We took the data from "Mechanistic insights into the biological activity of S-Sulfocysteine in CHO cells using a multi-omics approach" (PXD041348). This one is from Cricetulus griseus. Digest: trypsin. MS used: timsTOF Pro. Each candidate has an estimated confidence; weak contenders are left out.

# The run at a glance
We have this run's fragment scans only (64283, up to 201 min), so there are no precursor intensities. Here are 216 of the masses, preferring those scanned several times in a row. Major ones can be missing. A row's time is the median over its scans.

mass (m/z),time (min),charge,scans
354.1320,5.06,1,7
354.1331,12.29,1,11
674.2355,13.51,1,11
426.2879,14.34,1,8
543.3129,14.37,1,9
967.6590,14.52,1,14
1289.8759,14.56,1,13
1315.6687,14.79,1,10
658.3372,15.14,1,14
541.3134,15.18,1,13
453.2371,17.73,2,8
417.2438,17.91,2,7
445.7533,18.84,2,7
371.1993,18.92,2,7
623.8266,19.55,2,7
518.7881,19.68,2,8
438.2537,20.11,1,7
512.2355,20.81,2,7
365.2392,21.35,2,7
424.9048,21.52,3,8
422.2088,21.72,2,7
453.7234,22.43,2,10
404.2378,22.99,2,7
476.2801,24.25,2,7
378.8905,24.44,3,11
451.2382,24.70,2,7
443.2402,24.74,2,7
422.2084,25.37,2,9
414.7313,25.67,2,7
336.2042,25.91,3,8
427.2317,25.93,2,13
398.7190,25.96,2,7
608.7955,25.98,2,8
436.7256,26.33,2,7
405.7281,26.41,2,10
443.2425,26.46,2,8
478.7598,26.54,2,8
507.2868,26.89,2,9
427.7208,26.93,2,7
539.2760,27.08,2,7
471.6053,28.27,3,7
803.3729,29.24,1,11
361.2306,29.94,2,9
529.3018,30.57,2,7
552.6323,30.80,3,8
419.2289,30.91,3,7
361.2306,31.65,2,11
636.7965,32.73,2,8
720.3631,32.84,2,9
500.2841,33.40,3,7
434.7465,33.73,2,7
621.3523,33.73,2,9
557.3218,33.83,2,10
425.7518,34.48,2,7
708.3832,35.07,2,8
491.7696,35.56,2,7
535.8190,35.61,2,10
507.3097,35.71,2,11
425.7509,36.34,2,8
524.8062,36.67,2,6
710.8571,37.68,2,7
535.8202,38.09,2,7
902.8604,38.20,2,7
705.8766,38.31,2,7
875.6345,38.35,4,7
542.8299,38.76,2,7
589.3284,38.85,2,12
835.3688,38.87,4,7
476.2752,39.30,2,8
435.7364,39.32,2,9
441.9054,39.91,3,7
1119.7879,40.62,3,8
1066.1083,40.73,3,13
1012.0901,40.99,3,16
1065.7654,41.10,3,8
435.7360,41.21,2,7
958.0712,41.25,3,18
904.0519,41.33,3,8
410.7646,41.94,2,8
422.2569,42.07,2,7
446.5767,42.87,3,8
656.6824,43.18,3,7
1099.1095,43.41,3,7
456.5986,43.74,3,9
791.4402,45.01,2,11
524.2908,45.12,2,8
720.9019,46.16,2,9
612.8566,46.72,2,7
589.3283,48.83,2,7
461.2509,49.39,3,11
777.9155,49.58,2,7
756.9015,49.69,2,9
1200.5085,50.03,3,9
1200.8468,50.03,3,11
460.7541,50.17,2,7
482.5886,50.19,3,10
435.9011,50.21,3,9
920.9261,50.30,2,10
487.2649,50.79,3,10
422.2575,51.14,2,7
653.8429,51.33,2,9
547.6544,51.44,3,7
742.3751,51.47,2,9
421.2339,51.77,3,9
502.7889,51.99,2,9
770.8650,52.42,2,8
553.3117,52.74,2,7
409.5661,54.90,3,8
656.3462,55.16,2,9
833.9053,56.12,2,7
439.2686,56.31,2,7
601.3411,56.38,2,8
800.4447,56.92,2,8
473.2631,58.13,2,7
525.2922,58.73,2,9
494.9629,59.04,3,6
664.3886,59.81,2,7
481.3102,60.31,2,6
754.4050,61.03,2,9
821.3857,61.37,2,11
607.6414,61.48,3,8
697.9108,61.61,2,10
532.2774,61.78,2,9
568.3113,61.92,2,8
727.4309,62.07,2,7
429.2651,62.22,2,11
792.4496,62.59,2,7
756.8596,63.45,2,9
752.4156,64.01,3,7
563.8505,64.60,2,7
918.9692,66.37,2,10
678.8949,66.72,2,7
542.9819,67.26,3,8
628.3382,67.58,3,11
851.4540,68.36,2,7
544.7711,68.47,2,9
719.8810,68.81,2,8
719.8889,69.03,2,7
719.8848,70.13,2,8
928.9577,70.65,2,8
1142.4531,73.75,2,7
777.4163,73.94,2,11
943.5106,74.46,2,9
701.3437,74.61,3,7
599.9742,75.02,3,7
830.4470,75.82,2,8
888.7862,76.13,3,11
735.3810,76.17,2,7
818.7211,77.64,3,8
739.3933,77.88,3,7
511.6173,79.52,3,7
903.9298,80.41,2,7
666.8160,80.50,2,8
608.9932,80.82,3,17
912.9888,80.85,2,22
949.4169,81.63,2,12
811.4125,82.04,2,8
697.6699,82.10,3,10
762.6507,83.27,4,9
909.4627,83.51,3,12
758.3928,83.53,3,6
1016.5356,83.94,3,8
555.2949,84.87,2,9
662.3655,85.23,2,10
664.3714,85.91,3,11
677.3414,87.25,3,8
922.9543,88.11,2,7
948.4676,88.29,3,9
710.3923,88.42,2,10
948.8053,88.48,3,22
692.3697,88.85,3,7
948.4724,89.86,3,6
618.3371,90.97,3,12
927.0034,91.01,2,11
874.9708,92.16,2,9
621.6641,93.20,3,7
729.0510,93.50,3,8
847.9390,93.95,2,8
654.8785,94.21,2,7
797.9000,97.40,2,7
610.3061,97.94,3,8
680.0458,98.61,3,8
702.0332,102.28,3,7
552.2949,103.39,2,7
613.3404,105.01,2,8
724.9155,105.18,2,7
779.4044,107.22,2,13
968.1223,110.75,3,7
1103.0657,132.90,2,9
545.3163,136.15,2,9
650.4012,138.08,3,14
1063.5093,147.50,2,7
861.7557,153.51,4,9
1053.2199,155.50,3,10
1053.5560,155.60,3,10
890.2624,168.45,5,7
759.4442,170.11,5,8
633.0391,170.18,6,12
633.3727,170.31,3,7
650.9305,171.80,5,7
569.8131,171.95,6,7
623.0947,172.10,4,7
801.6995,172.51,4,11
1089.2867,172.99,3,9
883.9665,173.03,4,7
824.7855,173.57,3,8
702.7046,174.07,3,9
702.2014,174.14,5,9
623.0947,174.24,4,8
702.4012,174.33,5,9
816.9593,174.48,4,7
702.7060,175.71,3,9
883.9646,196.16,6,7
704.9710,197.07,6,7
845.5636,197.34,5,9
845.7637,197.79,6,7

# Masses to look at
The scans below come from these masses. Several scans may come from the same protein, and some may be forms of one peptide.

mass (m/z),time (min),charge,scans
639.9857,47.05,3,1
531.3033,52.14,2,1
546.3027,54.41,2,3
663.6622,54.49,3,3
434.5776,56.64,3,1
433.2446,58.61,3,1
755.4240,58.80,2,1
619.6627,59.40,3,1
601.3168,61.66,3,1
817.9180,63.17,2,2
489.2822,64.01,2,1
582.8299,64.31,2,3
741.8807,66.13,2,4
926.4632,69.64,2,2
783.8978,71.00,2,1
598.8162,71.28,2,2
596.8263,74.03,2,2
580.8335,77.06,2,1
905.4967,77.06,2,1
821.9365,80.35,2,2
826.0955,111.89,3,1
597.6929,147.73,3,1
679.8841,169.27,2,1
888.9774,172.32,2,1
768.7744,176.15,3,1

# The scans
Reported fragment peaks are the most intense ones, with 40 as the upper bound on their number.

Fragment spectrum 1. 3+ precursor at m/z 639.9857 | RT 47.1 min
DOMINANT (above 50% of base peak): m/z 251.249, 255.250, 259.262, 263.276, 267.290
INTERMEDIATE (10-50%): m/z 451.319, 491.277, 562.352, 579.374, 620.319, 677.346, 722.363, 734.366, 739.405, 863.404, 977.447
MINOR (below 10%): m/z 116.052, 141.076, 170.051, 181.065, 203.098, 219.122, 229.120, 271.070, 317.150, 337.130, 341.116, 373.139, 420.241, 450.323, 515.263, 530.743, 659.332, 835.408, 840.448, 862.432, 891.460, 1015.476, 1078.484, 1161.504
Candidates, best first:
1) (+304.21)-DAEGGENTTC(+57.02)QK(+304.21) | 0.99
Protein: Nesprin-2 (Syne2, A0A8C2MA03)
Fragment annotation: {"b1": 420.241, "y1": 451.319, "b2": 491.277, "y2-NH3": 562.352, "y2": 579.374, "b3": 620.319, "b4-H2O": 659.332, "b4": 677.346, "b5": 734.366, "y3": 739.405, "a6": 835.408, "y4": 840.448, "b6": 863.404, "b7": 977.447, "b8": 1078.484}

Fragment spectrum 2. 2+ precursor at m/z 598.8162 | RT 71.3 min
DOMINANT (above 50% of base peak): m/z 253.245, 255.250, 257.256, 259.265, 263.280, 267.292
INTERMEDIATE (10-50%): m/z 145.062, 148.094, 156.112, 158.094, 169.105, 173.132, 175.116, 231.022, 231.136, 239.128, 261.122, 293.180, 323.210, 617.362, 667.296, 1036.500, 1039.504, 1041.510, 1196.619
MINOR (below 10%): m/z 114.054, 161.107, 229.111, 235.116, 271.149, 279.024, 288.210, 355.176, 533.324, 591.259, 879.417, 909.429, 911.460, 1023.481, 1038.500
Candidates, best first:
1) (+304.21)-C(+57.02)DSLELR | 0.90
Protein: BRCA1-associated protein (Brap, G3H291)
Fragment annotation: {"y1-NH3": 158.094, "y1": 175.116, "y5": 617.362, "b3": 667.296, "b5": 909.429, "p": 1196.619}

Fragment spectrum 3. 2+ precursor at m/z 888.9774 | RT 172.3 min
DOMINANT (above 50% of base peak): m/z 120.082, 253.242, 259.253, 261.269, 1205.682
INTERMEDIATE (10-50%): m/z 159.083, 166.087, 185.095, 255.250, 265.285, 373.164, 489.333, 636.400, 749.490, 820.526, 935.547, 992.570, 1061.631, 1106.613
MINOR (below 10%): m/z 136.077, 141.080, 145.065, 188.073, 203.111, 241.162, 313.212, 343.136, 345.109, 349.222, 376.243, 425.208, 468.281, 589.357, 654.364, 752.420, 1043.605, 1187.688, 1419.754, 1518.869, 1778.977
Candidates, best first:
1) (+304.21)-AIFLADGNVFTTGF | 0.99
Protein: Coronin (Coro1c, G3HI96)
Fragment annotation: {"immonium F": 120.082, "y1": 166.087, "y4": 425.208, "b2": 489.333, "b3": 636.400, "b4": 749.490, "b5": 820.526, "b6": 935.547, "b7": 992.570, "b8": 1106.613, "b9-H2O": 1187.688, "b9": 1205.682}

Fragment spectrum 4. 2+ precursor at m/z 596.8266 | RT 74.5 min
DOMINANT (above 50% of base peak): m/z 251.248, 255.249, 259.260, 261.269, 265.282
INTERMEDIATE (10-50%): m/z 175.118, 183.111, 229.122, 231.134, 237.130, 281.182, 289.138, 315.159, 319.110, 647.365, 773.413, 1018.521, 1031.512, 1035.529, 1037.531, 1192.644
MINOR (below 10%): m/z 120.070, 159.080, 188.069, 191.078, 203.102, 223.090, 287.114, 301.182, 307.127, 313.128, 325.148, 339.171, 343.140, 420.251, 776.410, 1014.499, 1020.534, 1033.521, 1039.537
Candidates, best first:
1) (+304.21)-DLNELER | 0.90
Protein: Mediator of RNA polymerase II transcription subunit 27 (Med27, G3I9P4)
Fragment annotation: {"y1": 175.118, "b3": 647.365, "y6": 773.413, "b4": 776.410, "b6": 1018.521, "p": 1192.644}

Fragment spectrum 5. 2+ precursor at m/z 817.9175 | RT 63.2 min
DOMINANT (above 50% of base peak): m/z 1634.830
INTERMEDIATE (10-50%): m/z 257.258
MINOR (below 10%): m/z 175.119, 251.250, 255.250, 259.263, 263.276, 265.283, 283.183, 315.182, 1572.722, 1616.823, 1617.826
Candidates, best first:
1) (+304.21)-NLSGESPEQDVR | 0.60
Protein: Nesprin-2 (Syne2, A0A8C2MA03), if the peptide is right
Fragment annotation: {"y1": 175.119, "p": 1634.830}

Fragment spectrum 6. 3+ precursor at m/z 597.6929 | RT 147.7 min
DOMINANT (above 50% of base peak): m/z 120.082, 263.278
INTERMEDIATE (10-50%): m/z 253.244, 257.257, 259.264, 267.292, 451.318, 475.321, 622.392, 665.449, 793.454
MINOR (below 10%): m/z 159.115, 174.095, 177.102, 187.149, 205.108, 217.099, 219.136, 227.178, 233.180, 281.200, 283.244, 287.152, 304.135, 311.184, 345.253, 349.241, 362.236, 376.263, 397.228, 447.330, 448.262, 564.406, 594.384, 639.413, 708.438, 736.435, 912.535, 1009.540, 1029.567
Candidates, best first:
1) (+304.21)-GIFNGFSVTLK(+304.21) | 0.99
Protein: Solute carrier family 25 member 3 (Slc25a3, A0A8C2M651)
Fragment annotation: {"immonium F": 120.082, "b1": 362.236, "a2": 447.330, "y1": 451.318, "b2": 475.321, "y2": 564.406, "b3": 622.392, "y3": 665.449, "a4": 708.438, "b4": 736.435, "b5": 793.454, "b7-H2O": 1009.540}

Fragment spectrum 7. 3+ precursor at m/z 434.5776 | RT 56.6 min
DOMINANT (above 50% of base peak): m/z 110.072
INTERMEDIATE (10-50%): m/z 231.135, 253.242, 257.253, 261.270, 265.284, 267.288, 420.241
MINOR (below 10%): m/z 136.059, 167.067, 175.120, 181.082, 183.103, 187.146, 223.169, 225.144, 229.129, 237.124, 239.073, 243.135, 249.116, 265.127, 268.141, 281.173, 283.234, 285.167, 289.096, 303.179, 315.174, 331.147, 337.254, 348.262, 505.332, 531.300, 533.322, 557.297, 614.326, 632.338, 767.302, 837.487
Candidates, best first:
1) (+304.21)-DLHTLDQR | 0.98
Protein: Nesprin-2 (Syne2, A0A8C2MA03)
Fragment annotation: {"immonium H": 110.072, "y1": 175.120, "y2-H2O": 285.167, "y2": 303.179, "b1": 420.241, "a2": 505.332, "b2": 533.322, "y5-H2O": 614.326, "y5": 632.338}

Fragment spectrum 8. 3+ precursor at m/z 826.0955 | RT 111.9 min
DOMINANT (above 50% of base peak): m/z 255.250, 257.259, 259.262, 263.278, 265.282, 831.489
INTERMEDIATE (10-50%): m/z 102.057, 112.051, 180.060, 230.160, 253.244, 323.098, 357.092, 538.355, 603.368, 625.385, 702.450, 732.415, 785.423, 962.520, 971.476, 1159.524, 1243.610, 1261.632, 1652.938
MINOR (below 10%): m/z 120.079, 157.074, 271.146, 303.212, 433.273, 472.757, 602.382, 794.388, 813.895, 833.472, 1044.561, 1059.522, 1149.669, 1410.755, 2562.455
Candidates, best first:
1) (+304.21)-QEGLTEDTTLLDAC(+57.02)SSK(+304.21) | 0.99
Protein: Nesprin-2 (Syne2, A0A8C2MA03)
Fragment annotation: {"b1": 433.273, "y2": 538.355, "y3": 625.385, "b4": 732.415, "y4": 785.423, "y12-NH3^2": 813.895, "b5": 833.472, "b6": 962.520, "y6": 971.476, "b7-H2O": 1059.522, "b9-H2O": 1261.632}

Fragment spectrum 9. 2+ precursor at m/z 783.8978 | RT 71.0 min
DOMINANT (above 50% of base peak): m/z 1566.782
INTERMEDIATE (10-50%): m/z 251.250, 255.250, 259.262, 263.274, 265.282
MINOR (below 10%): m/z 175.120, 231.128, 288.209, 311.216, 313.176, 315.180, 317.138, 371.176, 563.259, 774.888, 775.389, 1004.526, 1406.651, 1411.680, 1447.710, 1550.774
Candidates, best first:
1) (+304.21)-QNASALDC(+57.02)DLR | 0.60
Protein: Coiled-coil domain-containing protein 102A (Ccdc102a, A0A8C2MG35), if the peptide is right
Fragment annotation: {"y1": 175.120, "y4": 563.259, "p-H2O^2": 774.888, "p-NH3^2": 775.389, "b7": 1004.526, "p": 1566.782}

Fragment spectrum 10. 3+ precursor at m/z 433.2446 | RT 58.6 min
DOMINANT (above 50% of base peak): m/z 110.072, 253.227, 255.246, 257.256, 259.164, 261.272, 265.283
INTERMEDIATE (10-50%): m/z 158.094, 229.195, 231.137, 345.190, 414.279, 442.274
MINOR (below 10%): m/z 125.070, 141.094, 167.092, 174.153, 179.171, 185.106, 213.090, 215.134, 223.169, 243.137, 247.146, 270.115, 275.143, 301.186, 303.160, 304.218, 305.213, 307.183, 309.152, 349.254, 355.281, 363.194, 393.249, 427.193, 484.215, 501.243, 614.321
Candidates, best first:
1) (+304.21)-HIEIGPDGR | 0.45
Protein: Heterogeneous nuclear ribonucleoprotein H isoform X11 (Hnrnph1, A0A8C2M2Q2), if the peptide is right
Fragment annotation: {"immonium H": 110.072, "y1-NH3": 158.094, "intact tag": 305.213, "a1": 414.279, "y4-NH3": 427.193, "b1": 442.274, "y5-NH3": 484.215, "y5": 501.243, "y6": 614.321}

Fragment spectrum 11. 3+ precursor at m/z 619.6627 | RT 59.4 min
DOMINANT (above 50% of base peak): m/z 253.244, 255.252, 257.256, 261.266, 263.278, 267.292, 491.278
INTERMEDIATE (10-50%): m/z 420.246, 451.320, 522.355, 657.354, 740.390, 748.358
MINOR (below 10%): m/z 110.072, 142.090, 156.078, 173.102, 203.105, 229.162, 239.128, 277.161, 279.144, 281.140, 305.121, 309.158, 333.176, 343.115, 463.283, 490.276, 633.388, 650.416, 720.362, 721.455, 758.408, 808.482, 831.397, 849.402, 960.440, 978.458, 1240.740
Candidates, best first:
1) (+304.21)-DAPC(+57.02)TEASAQAK(+304.21) | 0.99
Protein: Nesprin-2 (Syne2, A0A8C2MA03)
Fragment annotation: {"b1": 420.246, "y1": 451.320, "a2": 463.283, "b2": 491.278, "y2": 522.355, "y3-NH3": 633.388, "y3": 650.416, "a4": 720.362, "y4": 721.455, "b4": 748.358, "y5": 808.482, "b5-H2O": 831.397, "b5": 849.402, "b6-H2O": 960.440, "b6": 978.458}

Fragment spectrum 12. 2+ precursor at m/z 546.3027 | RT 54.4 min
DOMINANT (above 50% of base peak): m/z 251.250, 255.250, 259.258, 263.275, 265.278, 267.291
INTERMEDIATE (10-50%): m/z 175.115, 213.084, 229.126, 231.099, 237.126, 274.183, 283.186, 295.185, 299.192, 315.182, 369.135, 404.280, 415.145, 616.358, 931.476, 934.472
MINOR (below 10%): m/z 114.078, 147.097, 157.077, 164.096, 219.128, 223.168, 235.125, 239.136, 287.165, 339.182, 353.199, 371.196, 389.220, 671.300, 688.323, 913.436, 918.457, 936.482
Candidates, best first:
1) (+304.21)-VPDSDVR | 0.60
Protein: hexokinase (Hk1, A0A8C2LWA1), if the peptide is right
Fragment annotation: {"y1": 175.115, "y2": 274.183, "y3-H2O": 371.196, "b1": 404.280, "b3": 616.358, "y6-NH3": 671.300, "y6": 688.323}

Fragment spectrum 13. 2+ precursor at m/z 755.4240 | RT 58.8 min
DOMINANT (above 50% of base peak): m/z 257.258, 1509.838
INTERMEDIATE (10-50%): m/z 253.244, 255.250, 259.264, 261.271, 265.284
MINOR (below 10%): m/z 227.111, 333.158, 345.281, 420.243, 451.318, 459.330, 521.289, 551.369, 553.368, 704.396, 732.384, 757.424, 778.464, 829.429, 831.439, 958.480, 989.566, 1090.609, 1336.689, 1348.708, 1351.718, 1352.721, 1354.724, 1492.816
Candidates, best first:
1) (+304.21)-DTPNPETK(+304.21) | 0.90
Protein: Nesprin-2 (Syne2, A0A8C2MA03)
Fragment annotation: {"b1": 420.243, "y1": 451.318, "b2": 521.289, "b4": 732.384, "y4": 778.464, "b5": 829.429, "b6": 958.480, "y6": 989.566, "y7": 1090.609, "p": 1509.838}

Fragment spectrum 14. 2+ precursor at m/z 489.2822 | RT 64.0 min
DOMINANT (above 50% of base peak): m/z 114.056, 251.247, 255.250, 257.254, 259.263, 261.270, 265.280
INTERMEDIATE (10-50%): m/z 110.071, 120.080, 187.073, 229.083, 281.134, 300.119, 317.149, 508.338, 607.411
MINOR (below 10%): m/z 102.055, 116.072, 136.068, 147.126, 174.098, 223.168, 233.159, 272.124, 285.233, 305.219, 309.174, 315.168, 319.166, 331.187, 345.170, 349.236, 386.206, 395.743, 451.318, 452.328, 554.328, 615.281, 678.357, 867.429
Candidates, best first:
1) (+42.01)-ADAAVGK(+304.21) | 0.99
Protein: Chromatin accessibility complex protein 1 (Chrac1, G3I7E4)
Fragment annotation: {"b1": 114.056, "b2": 229.083, "a3": 272.124, "b3": 300.119, "y1": 451.318, "y2": 508.338, "y3": 607.411}

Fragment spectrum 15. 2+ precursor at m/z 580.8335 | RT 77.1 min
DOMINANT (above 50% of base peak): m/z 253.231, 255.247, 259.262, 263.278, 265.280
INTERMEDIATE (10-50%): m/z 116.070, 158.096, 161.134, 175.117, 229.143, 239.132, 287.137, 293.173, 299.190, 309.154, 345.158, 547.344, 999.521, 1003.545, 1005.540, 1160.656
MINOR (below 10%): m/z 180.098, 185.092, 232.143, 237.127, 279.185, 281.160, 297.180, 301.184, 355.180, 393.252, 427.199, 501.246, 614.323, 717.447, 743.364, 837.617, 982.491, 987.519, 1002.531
Candidates, best first:
1) (+304.21)-IEIGPDGR | 0.90
Protein: Heterogeneous nuclear ribonucleoprotein H isoform X11 (Hnrnph1, A0A8C2M2Q2)
Fragment annotation: {"y1": 175.117, "y2": 232.143, "y4-NH3": 427.199, "y5": 501.246, "b2": 547.344, "y6": 614.323, "b4": 717.447, "y7": 743.364, "p": 1160.656}

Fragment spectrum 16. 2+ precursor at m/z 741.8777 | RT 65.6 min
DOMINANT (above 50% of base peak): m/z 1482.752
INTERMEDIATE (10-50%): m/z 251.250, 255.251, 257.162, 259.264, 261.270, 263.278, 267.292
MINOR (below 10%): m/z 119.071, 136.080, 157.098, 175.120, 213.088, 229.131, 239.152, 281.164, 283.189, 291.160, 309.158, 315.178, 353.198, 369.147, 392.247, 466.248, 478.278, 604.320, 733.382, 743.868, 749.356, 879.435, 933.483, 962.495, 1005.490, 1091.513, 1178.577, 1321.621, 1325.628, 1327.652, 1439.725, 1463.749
Candidates, best first:
1) (+304.21)-SPDTANDGFVR | 0.60
Protein: Heterogeneous nuclear ribonucleoprotein H isoform X11 (Hnrnph1, A0A8C2M2Q2), if the peptide is right
Fragment annotation: {"y1": 175.120, "y2-NH3": 257.162, "b1": 392.247, "y4": 478.278, "b3": 604.320, "y8": 879.435, "b7": 1005.490, "y10": 1091.513, "p": 1482.752}

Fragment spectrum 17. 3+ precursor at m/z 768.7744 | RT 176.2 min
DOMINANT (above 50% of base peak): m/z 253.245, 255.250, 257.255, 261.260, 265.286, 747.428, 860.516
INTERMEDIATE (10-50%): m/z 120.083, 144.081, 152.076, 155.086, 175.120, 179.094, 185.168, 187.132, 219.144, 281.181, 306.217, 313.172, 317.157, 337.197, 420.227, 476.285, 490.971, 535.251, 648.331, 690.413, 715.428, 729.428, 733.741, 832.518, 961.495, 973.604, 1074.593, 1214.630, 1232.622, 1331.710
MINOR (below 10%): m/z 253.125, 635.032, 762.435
Candidates, best first:
1) (+304.21)-GGGLTGLLVGTLDVVLDSSAR | 0.99
Protein: TBC1 domain family member 9B (Tbc1d9b, A0A9J7GGA0)
Fragment annotation: {"y1": 175.120, "y4": 420.227, "b3": 476.285, "y5": 535.251, "y6": 648.331, "b5": 690.413, "b6-H2O": 729.428, "b6": 747.428, "b7": 860.516, "y9": 961.495, "b8": 973.604, "y10": 1074.593, "y12-H2O": 1214.630, "y13": 1331.710}

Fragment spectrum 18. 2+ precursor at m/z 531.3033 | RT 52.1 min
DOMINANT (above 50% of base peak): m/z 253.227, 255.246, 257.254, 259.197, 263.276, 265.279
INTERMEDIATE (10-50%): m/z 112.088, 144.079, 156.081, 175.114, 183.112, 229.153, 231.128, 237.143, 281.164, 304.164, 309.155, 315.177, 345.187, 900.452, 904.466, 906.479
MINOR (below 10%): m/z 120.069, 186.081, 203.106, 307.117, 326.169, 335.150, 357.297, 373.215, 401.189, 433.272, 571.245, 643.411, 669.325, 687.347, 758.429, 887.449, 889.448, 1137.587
Candidates, best first:
1) (+304.21)-AGPLDER | 0.35
Protein: Nesprin-2 (Syne2, A0A8C2MA03), if the peptide is right
Fragment annotation: {"immonium R-NH3": 112.088, "y2": 304.164, "b2": 433.272, "b4": 643.411, "y6-NH3": 669.325, "b5": 758.429}

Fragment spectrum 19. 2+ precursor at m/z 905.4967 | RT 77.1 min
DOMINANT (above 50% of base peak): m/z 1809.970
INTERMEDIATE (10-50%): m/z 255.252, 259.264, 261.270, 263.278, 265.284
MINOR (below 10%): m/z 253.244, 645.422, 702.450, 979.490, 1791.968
Candidates, best first:
1) (+304.21)-SEETLDEGPPK(+304.21) | 0.90
Protein: peptidylprolyl isomerase (Fkbp3, A0A8C2MYU6)
Fragment annotation: {"y3": 645.422, "y4": 702.450, "b6": 979.490, "p": 1809.970}

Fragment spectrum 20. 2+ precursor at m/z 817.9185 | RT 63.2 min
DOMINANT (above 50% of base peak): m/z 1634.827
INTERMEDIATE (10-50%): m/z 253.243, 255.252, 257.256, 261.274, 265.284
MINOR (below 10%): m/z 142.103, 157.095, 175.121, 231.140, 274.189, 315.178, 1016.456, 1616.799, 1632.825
Candidates, best first:
1) (+304.21)-NLSGESPEQDVR | 0.90
Protein: Nesprin-2 (Syne2, A0A8C2MA03)
Fragment annotation: {"y1": 175.121, "y2": 274.189, "y9": 1016.456, "p": 1634.827}

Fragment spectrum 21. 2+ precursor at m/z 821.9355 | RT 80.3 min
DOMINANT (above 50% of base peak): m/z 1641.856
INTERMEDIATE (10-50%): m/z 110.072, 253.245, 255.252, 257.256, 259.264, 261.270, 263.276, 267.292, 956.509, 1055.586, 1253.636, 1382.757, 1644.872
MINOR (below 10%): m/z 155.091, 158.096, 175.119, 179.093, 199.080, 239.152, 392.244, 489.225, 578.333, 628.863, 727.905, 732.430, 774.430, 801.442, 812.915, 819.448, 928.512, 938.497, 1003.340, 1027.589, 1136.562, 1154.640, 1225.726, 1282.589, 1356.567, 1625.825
Candidates, best first:
1) (+304.21)-ALQDSHVVVEAGN | 0.99
Protein: TBC1 domain family member 9B (Tbc1d9b, A0A9J7GGA0)
Fragment annotation: {"immonium H": 110.072, "y5": 489.225, "b4": 732.430, "b5-H2O": 801.442, "b5": 819.448, "a6": 928.512, "b6-H2O": 938.497, "b6": 956.509, "a7": 1027.589, "b7": 1055.586, "b8": 1154.640, "b10": 1382.757}

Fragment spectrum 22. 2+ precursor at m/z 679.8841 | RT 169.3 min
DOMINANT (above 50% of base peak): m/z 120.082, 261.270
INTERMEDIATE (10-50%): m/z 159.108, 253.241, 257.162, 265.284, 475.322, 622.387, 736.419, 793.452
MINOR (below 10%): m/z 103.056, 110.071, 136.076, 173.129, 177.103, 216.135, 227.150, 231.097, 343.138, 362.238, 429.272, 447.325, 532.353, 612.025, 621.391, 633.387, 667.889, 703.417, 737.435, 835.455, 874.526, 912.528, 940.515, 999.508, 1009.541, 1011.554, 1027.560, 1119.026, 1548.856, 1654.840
Against scan 6, the neutral mass is about 432.30 Da lighter. The peaks in common include scan 6's b1, b2, b3, b4 and b5.
Candidates, best first:
1) (+304.21)-GIFNGFSVTL | 0.99
Protein: Solute carrier family 25 member 3 (Slc25a3, A0A8C2M651)
Fragment annotation: {"immonium F": 120.082, "b1": 362.238, "a2": 447.325, "b2": 475.322, "b3": 622.387, "b4": 736.419, "b5": 793.452, "a6": 912.528, "b6": 940.515, "b7-H2O": 1009.541, "b7": 1027.560}

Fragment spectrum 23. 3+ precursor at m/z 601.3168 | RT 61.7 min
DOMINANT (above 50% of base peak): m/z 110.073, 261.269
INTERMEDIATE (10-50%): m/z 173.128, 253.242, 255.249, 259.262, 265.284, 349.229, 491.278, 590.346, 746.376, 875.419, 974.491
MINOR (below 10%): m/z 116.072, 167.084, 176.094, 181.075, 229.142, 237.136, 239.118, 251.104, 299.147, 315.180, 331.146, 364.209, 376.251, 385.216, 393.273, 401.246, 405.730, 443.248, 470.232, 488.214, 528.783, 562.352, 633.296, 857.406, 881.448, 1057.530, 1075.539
Candidates, best first:
1) (+304.21)-ADVHTVELQNSER | 0.99
Protein: Nesprin-2 (Syne2, A0A8C2MA03)
Fragment annotation: {"immonium H": 110.073, "internal-VH": 237.136, "b4^2": 364.209, "b1": 376.251, "b5-H2O^2": 405.730, "internal-TVEL": 443.248, "y4-NH3": 488.214, "b2": 491.278, "b7^2": 528.783, "a3": 562.352, "b3": 590.346, "y5": 633.296, "y6": 746.376, "y7-H2O": 857.406, "y7": 875.419, "y8": 974.491, "y9-H2O": 1057.530, "y9": 1075.539}

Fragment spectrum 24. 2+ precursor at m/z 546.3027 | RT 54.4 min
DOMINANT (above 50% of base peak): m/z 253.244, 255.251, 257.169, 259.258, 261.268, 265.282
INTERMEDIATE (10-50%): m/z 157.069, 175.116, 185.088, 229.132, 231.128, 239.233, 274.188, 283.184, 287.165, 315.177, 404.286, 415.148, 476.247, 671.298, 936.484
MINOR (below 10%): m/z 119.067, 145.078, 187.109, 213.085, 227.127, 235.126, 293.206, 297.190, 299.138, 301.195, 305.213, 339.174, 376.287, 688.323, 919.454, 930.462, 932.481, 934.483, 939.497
Candidates, best first:
1) (+304.21)-VPDSDVR | 0.60
Protein: hexokinase (Hk1, A0A8C2LWA1), if the peptide is right
Fragment annotation: {"y1": 175.116, "y2": 274.188, "intact tag": 305.213, "a1": 376.287, "b1": 404.286, "y4": 476.247, "y6-NH3": 671.298, "y6": 688.323}

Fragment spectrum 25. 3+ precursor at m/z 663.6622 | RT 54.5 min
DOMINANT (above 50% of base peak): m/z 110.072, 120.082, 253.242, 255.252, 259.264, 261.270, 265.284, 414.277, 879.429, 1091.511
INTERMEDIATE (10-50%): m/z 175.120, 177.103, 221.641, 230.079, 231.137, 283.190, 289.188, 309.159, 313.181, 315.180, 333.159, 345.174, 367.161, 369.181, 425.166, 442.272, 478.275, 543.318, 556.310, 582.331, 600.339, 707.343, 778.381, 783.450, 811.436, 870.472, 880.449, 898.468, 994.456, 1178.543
Candidates, best first:
1) (+304.21)-HTGPNSPDTANDGFVR | 0.99
Protein: Heterogeneous nuclear ribonucleoprotein H isoform X11 (Hnrnph1, A0A8C2M2Q2)
Fragment annotation: {"immonium H": 110.072, "immonium F": 120.082, "y1": 175.120, "b1^2": 221.641, "y6-H2O^2": 345.174, "a1": 414.277, "b1": 442.272, "y4": 478.275, "b2": 543.318, "b3-H2O": 582.331, "b3": 600.339, "y6": 707.343, "y7": 778.381, "b5": 811.436, "a6": 870.472, "y8": 879.429, "b6-H2O": 880.449, "b6": 898.468, "y9": 994.456, "y10": 1091.511, "y11": 1178.543}

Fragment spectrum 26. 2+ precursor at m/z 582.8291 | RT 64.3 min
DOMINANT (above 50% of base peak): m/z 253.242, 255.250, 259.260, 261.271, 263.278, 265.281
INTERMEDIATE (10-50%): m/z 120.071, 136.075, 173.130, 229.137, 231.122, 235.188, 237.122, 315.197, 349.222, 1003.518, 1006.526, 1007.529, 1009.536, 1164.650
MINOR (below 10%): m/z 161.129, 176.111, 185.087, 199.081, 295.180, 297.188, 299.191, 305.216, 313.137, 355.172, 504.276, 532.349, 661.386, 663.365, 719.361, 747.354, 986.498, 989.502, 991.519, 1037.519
Candidates, best first:
1) (+304.21)-LNEESIR | 0.40
Protein: Nesprin-2 (Syne2, A0A8C2MA03), if the peptide is right
Fragment annotation: {"intact tag": 305.216, "y4": 504.276, "b2": 532.349, "b3": 661.386, "y6": 747.354, "p": 1164.650}

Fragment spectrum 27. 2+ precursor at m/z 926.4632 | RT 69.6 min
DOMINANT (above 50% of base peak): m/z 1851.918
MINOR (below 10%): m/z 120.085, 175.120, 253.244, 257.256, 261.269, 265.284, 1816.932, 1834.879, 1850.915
Candidates, best first:
1) (+304.21)-TGPNSPDTANDGFVR | 0.60
Protein: Heterogeneous nuclear ribonucleoprotein H isoform X11 (Hnrnph1, A0A8C2M2Q2), if the peptide is right
Fragment annotation: {"y1": 175.120, "p": 1851.918}

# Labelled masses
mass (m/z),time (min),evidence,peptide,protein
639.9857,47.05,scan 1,(+304.21)-DAEGGENTTC(+57.02)QK(+304.21),Syne2
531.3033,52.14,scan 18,(+304.21)-AGPLDER (only a guess),"Syne2, if the peptide is right"
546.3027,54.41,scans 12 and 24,(+304.21)-VPDSDVR (uncertain),"Hk1, if the peptide is right"
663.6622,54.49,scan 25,(+304.21)-HTGPNSPDTANDGFVR,Hnrnph1
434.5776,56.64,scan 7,(+304.21)-DLHTLDQR,Syne2
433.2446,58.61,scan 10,(+304.21)-HIEIGPDGR (only a guess),"Hnrnph1, if the peptide is right"
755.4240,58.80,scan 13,(+304.21)-DTPNPETK(+304.21),Syne2
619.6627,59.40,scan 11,(+304.21)-DAPC(+57.02)TEASAQAK(+304.21),Syne2
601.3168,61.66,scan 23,(+304.21)-ADVHTVELQNSER,Syne2
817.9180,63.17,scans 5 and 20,(+304.21)-NLSGESPEQDVR,Syne2
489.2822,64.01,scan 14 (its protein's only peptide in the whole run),(+42.01)-ADAAVGK(+304.21),Chrac1 (rests on one peptide)
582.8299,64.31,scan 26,(+304.21)-LNEESIR (only a guess),"Syne2, if the peptide is right"
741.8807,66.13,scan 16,(+304.21)-SPDTANDGFVR (uncertain),"Hnrnph1, if the peptide is right"
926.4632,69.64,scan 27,(+304.21)-TGPNSPDTANDGFVR (uncertain),"Hnrnph1, if the peptide is right"
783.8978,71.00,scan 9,(+304.21)-QNASALDC(+57.02)DLR (uncertain),"Ccdc102a, if the peptide is right"
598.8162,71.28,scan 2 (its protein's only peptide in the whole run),(+304.21)-C(+57.02)DSLELR,Brap (rests on one peptide)
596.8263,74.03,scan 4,(+304.21)-DLNELER,Med27
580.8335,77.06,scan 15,(+304.21)-IEIGPDGR,Hnrnph1
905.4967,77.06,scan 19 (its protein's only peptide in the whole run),(+304.21)-SEETLDEGPPK(+304.21),Fkbp3 (rests on one peptide)
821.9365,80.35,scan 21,(+304.21)-ALQDSHVVVEAGN,Tbc1d9b
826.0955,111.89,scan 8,(+304.21)-QEGLTEDTTLLDAC(+57.02)SSK(+304.21),Syne2
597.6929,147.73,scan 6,(+304.21)-GIFNGFSVTLK(+304.21),Slc25a3
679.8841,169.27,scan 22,(+304.21)-GIFNGFSVTL,Slc25a3
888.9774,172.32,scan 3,(+304.21)-AIFLADGNVFTTGF,Coro1c
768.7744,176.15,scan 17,(+304.21)-GGGLTGLLVGTLDVVLDSSAR,Tbc1d9b

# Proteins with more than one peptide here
- Scans 1, 7, 8, 11, 13, 20 and 23: 7 peptides of Nesprin-2 (Syne2, A0A8C2MA03). These scans cover residues 289-300, 831-842, 1288-1295, 1387-1398, 1416-1432, 4671-4683 and 5767-5774 of its 6909 residues. Scans 5, 18 and 26 may belong here too.
- Scans 6 and 22: 2 peptides of Solute carrier family 25 member 3 (Slc25a3, A0A8C2M651). These scans cover residues 98-108 of its 358 residues.
- Scans 15 and 25: 2 peptides of Heterogeneous nuclear ribonucleoprotein H isoform X11 (Hnrnph1, A0A8C2M2Q2). These scans cover residues 99-114 and 319-326 of its 472 residues. Scans 10, 16 and 27 may belong here too.
- Scans 17 and 21: 2 peptides of TBC1 domain family member 9B (Tbc1d9b, A0A9J7GGA0). These scans cover residues 35-55 and 1132-1144 of its 1264 residues.